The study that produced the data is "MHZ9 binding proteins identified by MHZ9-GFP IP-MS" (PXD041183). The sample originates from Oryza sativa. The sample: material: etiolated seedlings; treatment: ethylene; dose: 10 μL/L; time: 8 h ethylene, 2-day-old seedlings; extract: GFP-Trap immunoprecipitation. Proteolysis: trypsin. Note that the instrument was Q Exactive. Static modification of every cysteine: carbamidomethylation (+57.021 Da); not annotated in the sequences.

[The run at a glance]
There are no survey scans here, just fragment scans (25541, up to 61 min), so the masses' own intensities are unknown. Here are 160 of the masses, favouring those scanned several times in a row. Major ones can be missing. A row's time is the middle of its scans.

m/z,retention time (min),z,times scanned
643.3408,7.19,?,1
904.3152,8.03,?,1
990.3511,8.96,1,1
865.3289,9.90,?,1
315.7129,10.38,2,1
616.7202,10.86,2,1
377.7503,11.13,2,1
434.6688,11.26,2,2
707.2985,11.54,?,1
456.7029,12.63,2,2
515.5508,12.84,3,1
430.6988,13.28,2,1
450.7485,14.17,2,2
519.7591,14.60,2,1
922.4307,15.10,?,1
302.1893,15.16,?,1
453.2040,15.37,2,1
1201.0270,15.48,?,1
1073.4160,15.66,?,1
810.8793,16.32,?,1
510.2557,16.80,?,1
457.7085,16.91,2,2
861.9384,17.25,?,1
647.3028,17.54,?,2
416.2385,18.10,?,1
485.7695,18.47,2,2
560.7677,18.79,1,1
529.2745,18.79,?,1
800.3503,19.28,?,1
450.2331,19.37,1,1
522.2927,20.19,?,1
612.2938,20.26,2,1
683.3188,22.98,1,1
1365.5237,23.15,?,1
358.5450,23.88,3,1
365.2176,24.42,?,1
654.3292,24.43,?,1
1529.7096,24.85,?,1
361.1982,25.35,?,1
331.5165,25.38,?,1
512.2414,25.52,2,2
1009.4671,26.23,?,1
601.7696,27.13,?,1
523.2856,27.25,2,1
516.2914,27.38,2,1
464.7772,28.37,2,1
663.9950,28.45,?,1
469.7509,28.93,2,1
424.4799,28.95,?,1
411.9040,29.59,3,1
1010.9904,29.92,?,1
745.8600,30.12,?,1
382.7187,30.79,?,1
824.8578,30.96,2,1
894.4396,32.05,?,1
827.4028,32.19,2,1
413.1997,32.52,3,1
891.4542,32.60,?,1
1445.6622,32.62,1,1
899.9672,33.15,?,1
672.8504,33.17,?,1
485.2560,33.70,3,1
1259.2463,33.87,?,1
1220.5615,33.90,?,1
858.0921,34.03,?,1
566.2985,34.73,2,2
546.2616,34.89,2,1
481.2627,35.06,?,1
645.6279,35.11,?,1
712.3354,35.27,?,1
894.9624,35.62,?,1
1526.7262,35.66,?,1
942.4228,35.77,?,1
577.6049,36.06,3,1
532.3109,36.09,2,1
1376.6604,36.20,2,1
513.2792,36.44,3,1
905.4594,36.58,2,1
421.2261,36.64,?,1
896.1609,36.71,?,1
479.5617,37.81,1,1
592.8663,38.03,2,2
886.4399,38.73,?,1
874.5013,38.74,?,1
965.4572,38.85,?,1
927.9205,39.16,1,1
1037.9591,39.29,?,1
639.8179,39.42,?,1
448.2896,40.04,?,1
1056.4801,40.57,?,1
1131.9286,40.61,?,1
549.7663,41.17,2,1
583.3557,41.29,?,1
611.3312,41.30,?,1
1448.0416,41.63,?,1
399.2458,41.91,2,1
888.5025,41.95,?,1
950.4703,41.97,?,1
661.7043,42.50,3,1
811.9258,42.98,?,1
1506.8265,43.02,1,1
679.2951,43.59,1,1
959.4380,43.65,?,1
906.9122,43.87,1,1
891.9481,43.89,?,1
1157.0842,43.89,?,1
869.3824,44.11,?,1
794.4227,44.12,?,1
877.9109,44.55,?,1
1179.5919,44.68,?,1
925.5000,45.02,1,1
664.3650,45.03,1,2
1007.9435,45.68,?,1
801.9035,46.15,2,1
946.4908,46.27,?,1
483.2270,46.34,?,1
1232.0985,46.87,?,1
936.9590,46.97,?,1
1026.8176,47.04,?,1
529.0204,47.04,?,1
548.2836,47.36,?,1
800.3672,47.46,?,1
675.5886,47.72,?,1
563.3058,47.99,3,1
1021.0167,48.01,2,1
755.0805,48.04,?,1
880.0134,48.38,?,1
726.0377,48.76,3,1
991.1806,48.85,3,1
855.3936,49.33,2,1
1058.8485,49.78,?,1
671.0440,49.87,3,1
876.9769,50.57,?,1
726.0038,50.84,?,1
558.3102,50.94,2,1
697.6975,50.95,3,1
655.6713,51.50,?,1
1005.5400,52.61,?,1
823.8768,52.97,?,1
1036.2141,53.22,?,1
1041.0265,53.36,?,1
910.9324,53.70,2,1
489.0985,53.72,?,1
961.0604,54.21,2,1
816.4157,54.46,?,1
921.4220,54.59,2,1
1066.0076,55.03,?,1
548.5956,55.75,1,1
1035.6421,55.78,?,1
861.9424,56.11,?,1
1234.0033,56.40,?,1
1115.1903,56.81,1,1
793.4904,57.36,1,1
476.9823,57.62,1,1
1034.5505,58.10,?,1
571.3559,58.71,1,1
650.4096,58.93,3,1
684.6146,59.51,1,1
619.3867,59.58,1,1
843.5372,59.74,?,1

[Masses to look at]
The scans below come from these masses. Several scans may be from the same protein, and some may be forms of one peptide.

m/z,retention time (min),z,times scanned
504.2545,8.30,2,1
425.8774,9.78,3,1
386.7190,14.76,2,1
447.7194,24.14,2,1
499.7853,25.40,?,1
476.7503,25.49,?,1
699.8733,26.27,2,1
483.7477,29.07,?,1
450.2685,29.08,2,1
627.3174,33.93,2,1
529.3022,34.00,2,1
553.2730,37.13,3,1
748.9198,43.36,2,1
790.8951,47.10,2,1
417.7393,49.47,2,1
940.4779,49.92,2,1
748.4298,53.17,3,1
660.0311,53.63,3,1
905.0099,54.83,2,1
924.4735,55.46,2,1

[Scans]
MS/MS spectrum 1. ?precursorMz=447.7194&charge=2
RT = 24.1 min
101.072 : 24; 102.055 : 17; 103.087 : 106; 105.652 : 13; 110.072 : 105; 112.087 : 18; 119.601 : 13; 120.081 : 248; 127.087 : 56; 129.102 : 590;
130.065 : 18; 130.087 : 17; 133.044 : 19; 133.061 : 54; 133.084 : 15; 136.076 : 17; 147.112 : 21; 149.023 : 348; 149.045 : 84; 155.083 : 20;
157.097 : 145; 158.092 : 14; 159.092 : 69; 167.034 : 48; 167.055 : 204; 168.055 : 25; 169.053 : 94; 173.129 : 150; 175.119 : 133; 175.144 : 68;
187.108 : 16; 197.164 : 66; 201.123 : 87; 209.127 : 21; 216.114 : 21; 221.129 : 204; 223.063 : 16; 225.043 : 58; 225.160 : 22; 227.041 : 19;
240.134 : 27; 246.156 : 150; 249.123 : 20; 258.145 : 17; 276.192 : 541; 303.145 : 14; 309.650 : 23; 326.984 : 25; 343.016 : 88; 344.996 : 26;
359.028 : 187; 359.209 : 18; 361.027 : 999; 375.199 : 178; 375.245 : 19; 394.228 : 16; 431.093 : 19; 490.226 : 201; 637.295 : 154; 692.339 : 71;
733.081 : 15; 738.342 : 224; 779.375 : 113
Call: GVTFDEAR
Confidence: near certain, 99%
Source protein: phenylalanine--tRNA ligase (Os05g0558900, Q6AT40)
Marked peaks: {"102.06": "imm. E", "112.09": "imm. R-17", "120.08": "imm. F", "129.10": "a2", "157.10": "b2", "158.09": "y1-17", "175.12": "y1", "240.13": "b3-18", "246.16": "y2", "258.15": "b3", "375.20": "y3", "490.23": "y4", "637.30": "y5", "738.34": "y6"}

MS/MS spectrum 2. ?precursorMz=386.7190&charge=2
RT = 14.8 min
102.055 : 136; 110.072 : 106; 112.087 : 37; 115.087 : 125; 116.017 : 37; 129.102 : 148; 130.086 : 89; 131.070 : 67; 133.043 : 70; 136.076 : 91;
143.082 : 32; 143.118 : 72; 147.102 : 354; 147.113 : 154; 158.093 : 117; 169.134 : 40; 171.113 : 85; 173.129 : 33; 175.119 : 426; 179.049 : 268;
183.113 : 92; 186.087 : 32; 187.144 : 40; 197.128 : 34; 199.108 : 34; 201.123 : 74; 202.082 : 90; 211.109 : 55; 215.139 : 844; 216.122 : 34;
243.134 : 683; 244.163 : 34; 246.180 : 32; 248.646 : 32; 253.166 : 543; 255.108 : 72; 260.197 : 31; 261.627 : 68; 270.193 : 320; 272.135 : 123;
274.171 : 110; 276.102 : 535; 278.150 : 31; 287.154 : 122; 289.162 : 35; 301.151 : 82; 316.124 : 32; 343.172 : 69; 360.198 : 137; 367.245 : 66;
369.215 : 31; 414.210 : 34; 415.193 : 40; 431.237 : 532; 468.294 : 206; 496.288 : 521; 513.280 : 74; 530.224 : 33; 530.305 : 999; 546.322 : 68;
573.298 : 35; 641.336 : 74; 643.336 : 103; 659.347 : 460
Call: IEVAANR
Confidence: near certain, 99%
Source protein: phenylalanine--tRNA ligase (Os05g0558900, Q6AT40)
Marked peaks: {"102.06": "imm. E", "112.09": "imm. R-17", "115.09": "int. AA-28", "143.08": "int. AA", "143.12": "int. VA-28", "158.09": "y1-17", "171.11": "int. VA", "175.12": "y1", "186.09": "int. AN", "215.14": "a2", "216.12": "y4^2", "243.13": "b2", "272.14": "y2-17", "289.16": "y2", "343.17": "y3-17", "360.20": "y3", "414.21": "y4-17", "431.24": "y4", "513.28": "y5-17", "530.31": "y5", "641.34": "y6-18", "659.35": "y6"}

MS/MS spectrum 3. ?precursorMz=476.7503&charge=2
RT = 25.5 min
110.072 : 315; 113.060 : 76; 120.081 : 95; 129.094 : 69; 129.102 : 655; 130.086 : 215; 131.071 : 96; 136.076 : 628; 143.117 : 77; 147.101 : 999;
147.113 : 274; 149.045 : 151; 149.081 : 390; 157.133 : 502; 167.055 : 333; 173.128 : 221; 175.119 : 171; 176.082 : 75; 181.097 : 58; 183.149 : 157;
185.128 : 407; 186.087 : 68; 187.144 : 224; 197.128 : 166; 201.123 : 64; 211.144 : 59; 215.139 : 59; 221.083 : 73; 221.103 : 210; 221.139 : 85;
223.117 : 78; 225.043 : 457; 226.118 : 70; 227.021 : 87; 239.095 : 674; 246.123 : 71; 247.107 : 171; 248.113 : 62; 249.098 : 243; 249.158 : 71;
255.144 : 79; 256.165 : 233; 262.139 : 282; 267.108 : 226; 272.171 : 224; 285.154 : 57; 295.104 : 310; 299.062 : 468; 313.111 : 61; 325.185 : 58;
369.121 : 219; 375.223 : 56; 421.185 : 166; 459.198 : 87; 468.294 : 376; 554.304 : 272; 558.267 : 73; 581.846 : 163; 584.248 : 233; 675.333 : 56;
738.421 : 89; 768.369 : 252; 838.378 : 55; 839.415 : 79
Call: LAALYCNK
Confidence: near certain, 99%
Source protein: phenylalanine--tRNA ligase (Os05g0558900, Q6AT40)
Marked peaks: {"129.10": "y1-18", "130.09": "y1-17", "136.08": "imm. Y", "147.11": "y1", "157.13": "a2", "185.13": "b2", "256.17": "b3", "421.19": "y3", "584.25": "y4", "768.37": "y6", "839.42": "y7"}

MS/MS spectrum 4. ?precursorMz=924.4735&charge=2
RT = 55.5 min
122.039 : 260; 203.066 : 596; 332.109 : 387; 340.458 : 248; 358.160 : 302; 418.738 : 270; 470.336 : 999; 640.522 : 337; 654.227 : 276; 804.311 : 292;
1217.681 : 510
Call: SDELDAAWELFTPLLK
Confidence: very likely, 90%
Source protein: Glucose-6-phosphate 1-dehydrogenase (OsJ_23916, A3BIU5)
Marked peaks: {"203.07": "b2", "332.11": "b3", "358.16": "int. DEL", "470.34": "y4", "1217.68": "y10"}

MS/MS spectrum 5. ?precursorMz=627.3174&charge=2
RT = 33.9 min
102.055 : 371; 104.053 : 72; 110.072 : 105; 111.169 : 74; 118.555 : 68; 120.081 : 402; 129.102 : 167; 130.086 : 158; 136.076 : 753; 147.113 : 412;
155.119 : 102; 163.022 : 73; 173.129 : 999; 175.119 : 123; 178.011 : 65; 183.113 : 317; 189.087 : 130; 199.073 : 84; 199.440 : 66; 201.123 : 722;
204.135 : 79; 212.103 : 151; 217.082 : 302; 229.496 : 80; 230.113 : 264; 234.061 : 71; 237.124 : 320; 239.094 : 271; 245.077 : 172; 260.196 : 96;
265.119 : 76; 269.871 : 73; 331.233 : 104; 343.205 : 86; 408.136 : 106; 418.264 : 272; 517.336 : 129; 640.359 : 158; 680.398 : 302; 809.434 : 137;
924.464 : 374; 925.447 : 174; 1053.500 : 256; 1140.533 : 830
Call: ISEDEYVSAIK
Confidence: near certain, 99%
Source protein: 5-methyltetrahydropteroyltriglutamate--homocysteine methyltransferase 2 (Os12g0624000, Q2QLY4)
Marked peaks: {"102.06": "imm. E", "129.10": "y1-18", "130.09": "y1-17", "136.08": "imm. Y", "147.11": "y1", "173.13": "a2", "183.11": "b2-18", "189.09": "int. SE-28", "201.12": "b2", "217.08": "int. SE", "245.08": "int. ED", "260.20": "y2", "331.23": "y3", "408.14": "int. DEY", "418.26": "y4", "517.34": "y5", "680.40": "y6", "809.43": "y7", "924.46": "y8", "1053.50": "y9", "1140.53": "y10"}

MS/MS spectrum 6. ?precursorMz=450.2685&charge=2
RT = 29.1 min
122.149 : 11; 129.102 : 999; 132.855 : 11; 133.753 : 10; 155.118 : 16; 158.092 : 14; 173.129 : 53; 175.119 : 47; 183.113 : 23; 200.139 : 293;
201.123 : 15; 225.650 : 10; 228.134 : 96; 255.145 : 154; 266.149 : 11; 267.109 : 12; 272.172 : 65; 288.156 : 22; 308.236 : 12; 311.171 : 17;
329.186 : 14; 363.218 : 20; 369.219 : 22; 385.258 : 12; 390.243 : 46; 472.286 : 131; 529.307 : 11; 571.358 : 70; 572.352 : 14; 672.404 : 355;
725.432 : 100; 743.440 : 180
Call: KGIESLPR
Confidence: very likely, 95%
Source protein: Calcineurin-like phosphoesterase domain-containing protein (OsJ_22999, B9FVD5)
Marked peaks: {"158.09": "y1-17", "175.12": "y1", "228.13": "y4-17^2", "255.15": "y2-17", "272.17": "y2", "363.22": "b7^2", "385.26": "y3", "472.29": "y4", "725.43": "b7"}

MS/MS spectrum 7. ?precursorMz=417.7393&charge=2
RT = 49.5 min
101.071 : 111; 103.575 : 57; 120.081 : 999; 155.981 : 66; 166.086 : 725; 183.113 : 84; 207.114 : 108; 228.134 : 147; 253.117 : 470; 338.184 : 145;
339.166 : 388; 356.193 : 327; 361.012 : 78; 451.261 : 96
Call: QVQLISF
Confidence: near certain, 98%
Source protein: Ribulose bisphosphate carboxylase small subunit, chloroplastic 1 (RBCS, Q0INY7) (or a close relative)
Marked peaks: {"101.07": "a1", "120.08": "imm. F", "166.09": "y1", "228.13": "b2", "253.12": "y2", "338.18": "b3-18", "339.17": "b3-17", "356.19": "b3", "451.26": "b4-18"}

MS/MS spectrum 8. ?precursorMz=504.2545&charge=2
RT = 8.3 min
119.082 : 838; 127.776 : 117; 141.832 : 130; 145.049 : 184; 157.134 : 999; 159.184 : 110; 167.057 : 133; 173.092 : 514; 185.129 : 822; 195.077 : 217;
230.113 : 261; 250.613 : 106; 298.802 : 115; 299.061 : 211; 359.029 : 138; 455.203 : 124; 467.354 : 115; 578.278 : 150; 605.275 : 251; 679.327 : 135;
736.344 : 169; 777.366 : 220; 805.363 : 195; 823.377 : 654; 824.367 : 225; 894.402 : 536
Call: IASGTSENTK
Confidence: near certain, 99%
Source protein: Importin subunit alpha-1a (Os01g0253300, Q71VM4)
Marked peaks: {"157.13": "a2", "185.13": "b2", "578.28": "y5", "679.33": "y6", "736.34": "y7", "805.36": "y8-18", "823.38": "y8", "894.40": "y9"}

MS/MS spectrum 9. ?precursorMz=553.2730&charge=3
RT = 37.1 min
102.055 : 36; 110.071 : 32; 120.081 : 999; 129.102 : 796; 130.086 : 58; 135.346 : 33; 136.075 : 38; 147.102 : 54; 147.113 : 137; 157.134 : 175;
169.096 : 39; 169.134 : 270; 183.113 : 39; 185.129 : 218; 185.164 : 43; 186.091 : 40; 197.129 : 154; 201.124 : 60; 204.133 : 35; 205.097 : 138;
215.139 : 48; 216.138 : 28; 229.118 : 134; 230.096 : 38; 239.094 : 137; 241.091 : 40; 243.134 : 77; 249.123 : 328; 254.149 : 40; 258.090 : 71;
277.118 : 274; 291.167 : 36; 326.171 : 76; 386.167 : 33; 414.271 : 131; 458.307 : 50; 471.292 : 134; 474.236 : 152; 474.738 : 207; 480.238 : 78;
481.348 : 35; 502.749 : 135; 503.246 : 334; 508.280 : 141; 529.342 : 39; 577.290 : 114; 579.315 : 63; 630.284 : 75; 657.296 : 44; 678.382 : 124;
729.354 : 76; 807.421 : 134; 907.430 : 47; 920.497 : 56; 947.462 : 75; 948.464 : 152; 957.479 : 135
Call: FEVEPVEVVSHDGSK
Confidence: very likely, 95%
Source protein: phenylalanine--tRNA ligase (Os05g0558900, Q6AT40)
Marked peaks: {"102.06": "imm. E", "110.07": "imm. H", "120.08": "imm. F", "129.10": "y1-18", "130.09": "y1-17", "147.11": "y1", "249.12": "a2", "277.12": "b2", "291.17": "y3", "326.17": "int. VEP", "630.28": "y6", "729.35": "y7"}

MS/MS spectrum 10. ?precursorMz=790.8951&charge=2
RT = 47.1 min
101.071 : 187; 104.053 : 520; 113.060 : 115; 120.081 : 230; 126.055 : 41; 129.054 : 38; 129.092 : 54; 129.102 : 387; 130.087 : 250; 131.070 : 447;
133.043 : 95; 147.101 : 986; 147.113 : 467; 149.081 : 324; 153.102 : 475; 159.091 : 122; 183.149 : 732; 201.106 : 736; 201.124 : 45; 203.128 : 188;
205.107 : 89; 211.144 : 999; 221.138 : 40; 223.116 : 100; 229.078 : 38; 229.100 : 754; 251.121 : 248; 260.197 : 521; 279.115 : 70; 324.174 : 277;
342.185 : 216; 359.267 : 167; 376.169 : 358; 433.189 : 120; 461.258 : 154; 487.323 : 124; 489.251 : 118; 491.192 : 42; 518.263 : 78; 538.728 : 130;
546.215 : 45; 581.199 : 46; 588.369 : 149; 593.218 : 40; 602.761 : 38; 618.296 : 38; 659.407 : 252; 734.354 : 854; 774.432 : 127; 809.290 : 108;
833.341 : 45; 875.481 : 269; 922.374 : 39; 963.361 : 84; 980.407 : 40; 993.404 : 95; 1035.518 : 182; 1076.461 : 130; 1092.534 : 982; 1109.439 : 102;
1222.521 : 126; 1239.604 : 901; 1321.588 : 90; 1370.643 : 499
Call: LPMFGCTDATQVLK
Confidence: near certain, 99%
Source protein: Ribulose bisphosphate carboxylase small subunit, chloroplastic 1 (RBCS, Q0INY7) (or a close relative)
Marked peaks: {"101.07": "imm. Q", "104.05": "imm. M", "120.08": "imm. F", "129.10": "y1-18", "130.09": "y1-17", "133.04": "imm. C(cam)", "147.11": "y1", "183.15": "a2", "201.11": "int. PM-28", "211.14": "b2", "229.10": "int. PM", "251.12": "int. MF-28", "260.20": "y2", "279.12": "int. MF", "324.17": "b3-18", "342.19": "b3", "359.27": "y3", "376.17": "int. PMF", "433.19": "int. PMFG", "461.26": "a4", "487.32": "y4", "489.25": "b4", "518.26": "y9^2", "588.37": "y5", "593.22": "int. PMFGC", "659.41": "y6", "734.35": "y13^2", "774.43": "y7", "875.48": "y8", "922.37": "b8", "993.40": "b9", "1035.52": "y9", "1076.46": "b10-18", "1092.53": "y10", "1222.52": "b11", "1239.60": "y11", "1321.59": "b12", "1370.64": "y12"}

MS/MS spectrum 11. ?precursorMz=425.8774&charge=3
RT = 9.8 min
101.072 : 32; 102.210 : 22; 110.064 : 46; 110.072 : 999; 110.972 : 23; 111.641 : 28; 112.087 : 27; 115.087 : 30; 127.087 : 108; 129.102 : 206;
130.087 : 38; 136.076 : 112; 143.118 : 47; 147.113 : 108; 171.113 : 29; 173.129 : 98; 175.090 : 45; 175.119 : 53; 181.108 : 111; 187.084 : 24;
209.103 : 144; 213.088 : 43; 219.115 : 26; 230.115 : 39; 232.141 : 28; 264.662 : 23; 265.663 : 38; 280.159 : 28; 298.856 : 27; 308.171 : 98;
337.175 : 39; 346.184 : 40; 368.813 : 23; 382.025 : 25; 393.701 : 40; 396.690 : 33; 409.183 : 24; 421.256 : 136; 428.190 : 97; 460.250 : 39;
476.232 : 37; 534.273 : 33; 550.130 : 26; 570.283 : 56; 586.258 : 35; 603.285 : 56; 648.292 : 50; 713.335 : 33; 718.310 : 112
Call: HAVLHDQENGR
Confidence: near certain, 99%
Source protein: 2-oxoglutarate dehydrogenase, mitochondrial (Os07g0695800, Q0D3B2)
Marked peaks: {"101.07": "imm. Q", "110.07": "imm. H", "112.09": "imm. R-17", "143.12": "int. AV-28", "171.11": "int. AV", "175.12": "y1", "181.11": "a2", "209.10": "b2", "232.14": "y2", "308.17": "b3", "337.18": "b6^2", "346.18": "y3", "421.26": "b4", "428.19": "y7^2", "586.26": "y5-17", "603.29": "y5", "718.31": "y6"}

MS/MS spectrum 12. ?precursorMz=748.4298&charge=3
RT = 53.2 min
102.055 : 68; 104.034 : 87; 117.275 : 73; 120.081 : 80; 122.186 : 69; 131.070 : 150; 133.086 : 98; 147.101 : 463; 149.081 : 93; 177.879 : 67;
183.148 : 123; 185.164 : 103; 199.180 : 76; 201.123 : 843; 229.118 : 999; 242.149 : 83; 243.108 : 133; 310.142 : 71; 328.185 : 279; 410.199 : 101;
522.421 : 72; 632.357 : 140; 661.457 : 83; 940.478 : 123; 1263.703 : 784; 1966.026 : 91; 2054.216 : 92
Call: DLVLANGALLPLLAQLNEHTK
Confidence: toss-up, 60%
Close rivals: something unlisted (toss-up, 40%)
Source protein: Importin subunit alpha-1a (Os01g0253300, Q71VM4), if the peptide is right
Marked peaks: {"102.06": "imm. E", "201.12": "a2", "229.12": "b2", "242.15": "int. QL", "243.11": "int. ANG", "328.19": "b3", "632.36": "y11^2", "940.48": "y8", "1263.70": "y11"}

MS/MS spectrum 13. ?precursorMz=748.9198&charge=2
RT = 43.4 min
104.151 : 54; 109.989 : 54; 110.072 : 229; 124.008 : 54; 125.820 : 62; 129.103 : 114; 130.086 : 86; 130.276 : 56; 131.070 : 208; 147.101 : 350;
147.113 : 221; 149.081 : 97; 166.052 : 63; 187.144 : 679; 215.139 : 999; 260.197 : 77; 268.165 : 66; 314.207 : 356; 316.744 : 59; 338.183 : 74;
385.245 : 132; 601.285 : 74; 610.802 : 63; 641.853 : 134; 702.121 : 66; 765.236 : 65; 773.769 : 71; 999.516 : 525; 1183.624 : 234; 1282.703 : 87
Call: TLVAIGTHDLDTLK
Confidence: very likely, 90%
Source protein: phenylalanine--tRNA ligase (Os05g0558900, Q6AT40)
Marked peaks: {"110.07": "imm. H", "129.10": "y1-18", "130.09": "y1-17", "147.11": "y1", "187.14": "a2", "215.14": "b2", "260.20": "y2", "314.21": "b3", "385.25": "b4", "641.85": "y12^2", "999.52": "y9", "1183.62": "y11", "1282.70": "y12"}

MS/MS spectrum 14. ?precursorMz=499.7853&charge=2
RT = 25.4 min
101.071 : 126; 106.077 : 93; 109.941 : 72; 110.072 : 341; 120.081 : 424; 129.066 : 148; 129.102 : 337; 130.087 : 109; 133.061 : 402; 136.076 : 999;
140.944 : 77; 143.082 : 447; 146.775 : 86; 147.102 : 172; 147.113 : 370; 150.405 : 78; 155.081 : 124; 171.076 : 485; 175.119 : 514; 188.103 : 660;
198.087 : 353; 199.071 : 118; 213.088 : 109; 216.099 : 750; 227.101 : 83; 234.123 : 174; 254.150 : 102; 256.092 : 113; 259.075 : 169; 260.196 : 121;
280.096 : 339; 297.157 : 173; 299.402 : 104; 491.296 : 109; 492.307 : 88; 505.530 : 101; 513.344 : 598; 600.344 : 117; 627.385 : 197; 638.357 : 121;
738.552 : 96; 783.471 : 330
Call: NTGVNPGVLK
Confidence: very likely, 90%
Source protein: 2-oxoglutarate dehydrogenase, mitochondrial (Os07g0695800, Q0D3B2)
Marked peaks: {"129.10": "y1-18", "130.09": "y1-17", "147.11": "y1", "188.10": "a2", "198.09": "b2-18", "199.07": "b2-17", "216.10": "b2", "254.15": "int. PGV", "256.09": "b3-17", "260.20": "y2", "513.34": "y5", "627.39": "y6", "783.47": "y8"}

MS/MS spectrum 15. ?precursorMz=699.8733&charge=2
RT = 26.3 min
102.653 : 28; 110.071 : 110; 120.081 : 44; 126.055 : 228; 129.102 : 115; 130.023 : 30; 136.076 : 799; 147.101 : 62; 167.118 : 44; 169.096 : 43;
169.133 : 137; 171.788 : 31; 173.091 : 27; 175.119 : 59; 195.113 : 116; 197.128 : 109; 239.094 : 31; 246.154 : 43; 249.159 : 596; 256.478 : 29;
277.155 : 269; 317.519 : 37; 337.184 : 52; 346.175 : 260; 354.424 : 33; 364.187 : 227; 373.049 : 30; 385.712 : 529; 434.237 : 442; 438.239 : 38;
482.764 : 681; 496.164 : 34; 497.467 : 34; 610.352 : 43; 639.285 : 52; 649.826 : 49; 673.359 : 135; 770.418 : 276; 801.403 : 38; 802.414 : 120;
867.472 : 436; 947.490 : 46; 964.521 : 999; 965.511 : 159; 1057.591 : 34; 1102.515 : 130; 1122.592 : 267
Call: YISAPPPPASATAR
Confidence: near certain, 99%
Source protein: Fe2OG dioxygenase domain-containing protein (OsJ_29030, A3BXX0)
Marked peaks: {"136.08": "imm. Y", "167.12": "int. PP-28", "169.10": "int. AP", "173.09": "int. AT", "175.12": "y1", "195.11": "int. PP", "246.15": "y2", "249.16": "a2", "277.16": "b2", "337.18": "y7^2", "346.18": "b3-18", "364.19": "b3", "385.71": "y8^2", "434.24": "y9^2", "482.76": "y10^2", "673.36": "y7", "770.42": "y8", "867.47": "y9", "947.49": "y10-17", "964.52": "y10", "1122.59": "y12"}

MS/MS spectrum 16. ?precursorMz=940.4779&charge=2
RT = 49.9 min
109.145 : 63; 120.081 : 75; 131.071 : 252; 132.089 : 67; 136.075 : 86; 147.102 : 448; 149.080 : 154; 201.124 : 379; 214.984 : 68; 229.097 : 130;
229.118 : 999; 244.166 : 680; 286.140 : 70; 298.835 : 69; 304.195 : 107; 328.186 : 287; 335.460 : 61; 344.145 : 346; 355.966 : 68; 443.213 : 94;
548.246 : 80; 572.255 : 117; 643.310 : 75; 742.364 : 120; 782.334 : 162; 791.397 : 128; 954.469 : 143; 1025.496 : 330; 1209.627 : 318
Call: DLVEDVAIAYGYNNVPK
Confidence: near certain, 99%
Source protein: phenylalanine--tRNA ligase (Os05g0558900, Q6AT40)
Marked peaks: {"136.08": "imm. Y", "201.12": "a2", "229.12": "b2", "244.17": "y2", "286.14": "int. DVA", "328.19": "b3", "344.15": "int. VED", "443.21": "int. VEDV", "572.26": "b5", "742.36": "b7", "791.40": "y7", "954.47": "y8", "1025.50": "y9", "1209.63": "y11"}

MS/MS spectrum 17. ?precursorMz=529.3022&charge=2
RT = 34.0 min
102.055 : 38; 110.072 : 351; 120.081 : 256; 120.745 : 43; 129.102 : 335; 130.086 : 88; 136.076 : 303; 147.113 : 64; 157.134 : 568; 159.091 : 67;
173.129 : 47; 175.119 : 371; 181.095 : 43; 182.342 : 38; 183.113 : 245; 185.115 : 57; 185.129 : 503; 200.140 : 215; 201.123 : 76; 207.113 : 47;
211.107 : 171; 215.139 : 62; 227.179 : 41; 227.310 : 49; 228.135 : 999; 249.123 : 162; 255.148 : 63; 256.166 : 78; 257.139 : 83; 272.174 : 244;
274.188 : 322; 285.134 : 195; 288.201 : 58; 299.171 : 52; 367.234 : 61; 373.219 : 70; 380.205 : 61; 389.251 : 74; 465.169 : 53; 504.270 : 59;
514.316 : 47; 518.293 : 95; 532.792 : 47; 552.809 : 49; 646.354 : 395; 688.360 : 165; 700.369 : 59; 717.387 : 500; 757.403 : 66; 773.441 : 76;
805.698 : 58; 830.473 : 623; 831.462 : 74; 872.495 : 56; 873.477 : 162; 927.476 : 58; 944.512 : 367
Call: INLAQETLR
Confidence: near certain, 99%
Source protein: SHSP domain-containing protein (OsJ_35336, B9GC16)
Marked peaks: {"102.06": "imm. E", "157.13": "int. LA-28", "175.12": "y1", "185.13": "int. LA", "200.14": "a2", "211.11": "b2-17", "215.14": "int. TL", "228.14": "b2", "288.20": "y2", "299.17": "int. NLA", "389.25": "y3", "518.29": "y4", "646.35": "y5", "700.37": "y6-17", "717.39": "y6", "830.47": "y7", "944.51": "y8"}

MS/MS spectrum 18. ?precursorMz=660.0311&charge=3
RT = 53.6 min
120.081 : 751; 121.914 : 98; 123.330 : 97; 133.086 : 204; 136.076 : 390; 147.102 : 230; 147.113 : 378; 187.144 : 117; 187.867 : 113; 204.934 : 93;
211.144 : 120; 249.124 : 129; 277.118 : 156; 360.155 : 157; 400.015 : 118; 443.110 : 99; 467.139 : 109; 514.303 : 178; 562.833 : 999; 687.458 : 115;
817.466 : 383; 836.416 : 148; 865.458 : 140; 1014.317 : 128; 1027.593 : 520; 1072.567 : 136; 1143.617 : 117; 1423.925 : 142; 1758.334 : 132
Call: FETLSYLPPLTVEDLLK
Confidence: very likely, 90%
Source protein: Ribulose bisphosphate carboxylase small subunit, chloroplastic 1 (RBCS, Q0INY7) (or a close relative)
Marked peaks: {"120.08": "imm. F", "136.08": "imm. Y", "147.11": "y1", "187.14": "y3^2", "211.14": "int. LP", "249.12": "a2", "277.12": "b2", "360.16": "b3-18", "514.30": "y9^2", "562.83": "y10^2", "817.47": "y7", "836.42": "b7-18", "1027.59": "y9", "1143.62": "b10-18"}

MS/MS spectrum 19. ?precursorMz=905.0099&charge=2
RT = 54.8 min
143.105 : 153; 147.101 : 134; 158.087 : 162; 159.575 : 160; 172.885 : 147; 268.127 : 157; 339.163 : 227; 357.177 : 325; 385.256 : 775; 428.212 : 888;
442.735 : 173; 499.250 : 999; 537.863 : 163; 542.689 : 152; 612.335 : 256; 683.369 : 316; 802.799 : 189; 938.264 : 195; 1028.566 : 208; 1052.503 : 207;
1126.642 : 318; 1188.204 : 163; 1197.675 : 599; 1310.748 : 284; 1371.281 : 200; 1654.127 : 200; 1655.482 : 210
Call: (ac)-AATAAALAVTDELALPLR
Confidence: very likely, 90%
Source protein: Anamorsin homolog 2 (Os04g0682050, Q7XPW7) (or a close relative)
Marked peaks: {"268.13": "b3-18", "339.16": "b4-18", "357.18": "b4", "385.26": "y3", "428.21": "b5", "499.25": "b6", "612.34": "b7", "683.37": "b8", "1126.64": "y10", "1197.68": "y11", "1310.75": "y12"}

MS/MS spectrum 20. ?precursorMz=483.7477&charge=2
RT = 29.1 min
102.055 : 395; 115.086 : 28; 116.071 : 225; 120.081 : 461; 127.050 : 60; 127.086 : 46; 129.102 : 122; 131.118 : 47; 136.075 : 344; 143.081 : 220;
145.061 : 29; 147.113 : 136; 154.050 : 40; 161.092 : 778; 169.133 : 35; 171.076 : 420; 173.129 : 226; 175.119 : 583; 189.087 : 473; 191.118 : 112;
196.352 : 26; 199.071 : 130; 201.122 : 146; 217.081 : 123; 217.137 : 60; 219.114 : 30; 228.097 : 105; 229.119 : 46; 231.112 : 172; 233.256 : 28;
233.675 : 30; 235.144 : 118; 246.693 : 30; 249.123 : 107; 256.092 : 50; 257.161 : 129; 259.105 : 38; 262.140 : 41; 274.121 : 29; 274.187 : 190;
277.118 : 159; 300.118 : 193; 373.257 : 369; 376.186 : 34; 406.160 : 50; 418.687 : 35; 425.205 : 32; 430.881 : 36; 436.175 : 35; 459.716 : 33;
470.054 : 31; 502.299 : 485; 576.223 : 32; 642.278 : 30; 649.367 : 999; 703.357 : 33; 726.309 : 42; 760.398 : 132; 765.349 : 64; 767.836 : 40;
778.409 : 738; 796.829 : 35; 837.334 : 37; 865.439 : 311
Call: TSEFEVVR
Confidence: near certain, 99%
Source protein: phenylalanine--tRNA ligase (Os05g0558900, Q6AT40)
Marked peaks: {"102.06": "imm. E", "120.08": "imm. F", "161.09": "a2", "171.08": "b2-18", "175.12": "y1", "189.09": "b2", "199.07": "int. SE-18", "201.12": "int. EV-28", "217.08": "int. SE", "229.12": "int. EV", "249.12": "int. EF-28", "257.16": "y2-17", "274.19": "y2", "277.12": "int. EF", "300.12": "b3-18", "373.26": "y3", "376.19": "int. FEV", "406.16": "int. EFE", "502.30": "y4", "649.37": "y5", "760.40": "y6-18", "778.41": "y6", "865.44": "y7"}

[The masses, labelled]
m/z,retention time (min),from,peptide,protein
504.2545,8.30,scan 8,IASGTSENTK,Os01g0253300
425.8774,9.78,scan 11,HAVLHDQENGR,"2-oxoglutarate dehydrogenase, mitochondrial (Q0D3B2)"
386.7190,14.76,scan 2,IEVAANR,phenylalanine--tRNA ligase (Q6AT40)
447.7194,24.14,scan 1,GVTFDEAR,phenylalanine--tRNA ligase (Q6AT40)
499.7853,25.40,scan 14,NTGVNPGVLK,"2-oxoglutarate dehydrogenase, mitochondrial (Q0D3B2)"
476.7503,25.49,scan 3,LAALYCNK,phenylalanine--tRNA ligase (Q6AT40)
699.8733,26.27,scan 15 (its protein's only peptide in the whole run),YISAPPPPASATAR,Fe2OG dioxygenase domain-containing protein (A3BXX0) (rests on one peptide)
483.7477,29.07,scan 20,TSEFEVVR,phenylalanine--tRNA ligase (Q6AT40)
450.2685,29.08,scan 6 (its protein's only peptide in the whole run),KGIESLPR,Calcineurin-like phosphoesterase domain-containing protein (B9FVD5) (rests on one peptide)
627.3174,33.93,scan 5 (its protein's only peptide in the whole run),ISEDEYVSAIK,Os12g0624000 (rests on one peptide)
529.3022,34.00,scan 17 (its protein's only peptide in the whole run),INLAQETLR,SHSP domain-containing protein (B9GC16) (rests on one peptide)
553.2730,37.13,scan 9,FEVEPVEVVSHDGSK,phenylalanine--tRNA ligase (Q6AT40)
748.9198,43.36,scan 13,TLVAIGTHDLDTLK,phenylalanine--tRNA ligase (Q6AT40)
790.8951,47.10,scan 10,LPMFGCTDATQVLK,RBCS (or a close relative)
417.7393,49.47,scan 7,QVQLISF,RBCS (or a close relative)
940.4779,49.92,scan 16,DLVEDVAIAYGYNNVPK,phenylalanine--tRNA ligase (Q6AT40)
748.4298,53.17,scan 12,DLVLANGALLPLLAQLNEHTK (uncertain),"Os01g0253300, if the peptide is right"
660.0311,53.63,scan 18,FETLSYLPPLTVEDLLK,RBCS (or a close relative)
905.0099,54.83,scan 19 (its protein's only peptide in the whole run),(ac)-AATAAALAVTDELALPLR,Os04g0682050 (or a close relative) (rests on one peptide)
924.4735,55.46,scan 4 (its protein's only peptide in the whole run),SDELDAAWELFTPLLK,Glucose-6-phosphate 1-dehydrogenase (A3BIU5) (rests on one peptide)

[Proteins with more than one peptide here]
- Scans 1, 2, 3, 9, 13, 16 and 20: 7 peptides of phenylalanine--tRNA ligase (Os05g0558900, Q6AT40). These scans cover residues 69-75, 133-140, 160-173, 287-301, 370-386, 451-458 and 504-511 of its 596 residues.
- Scans 7, 10 and 18: 3 peptides of Ribulose bisphosphate carboxylase small subunit, chloroplastic 1 (RBCS, Q0INY7). These scans cover residues 59-75, 118-131 and 155-161 of its 175 residues. Each could also come from a close relative.
- Scans 11 and 14: 2 peptides of 2-oxoglutarate dehydrogenase, mitochondrial (Os07g0695800, Q0D3B2). These scans cover residues 579-588 and 660-670 of its 1008 residues.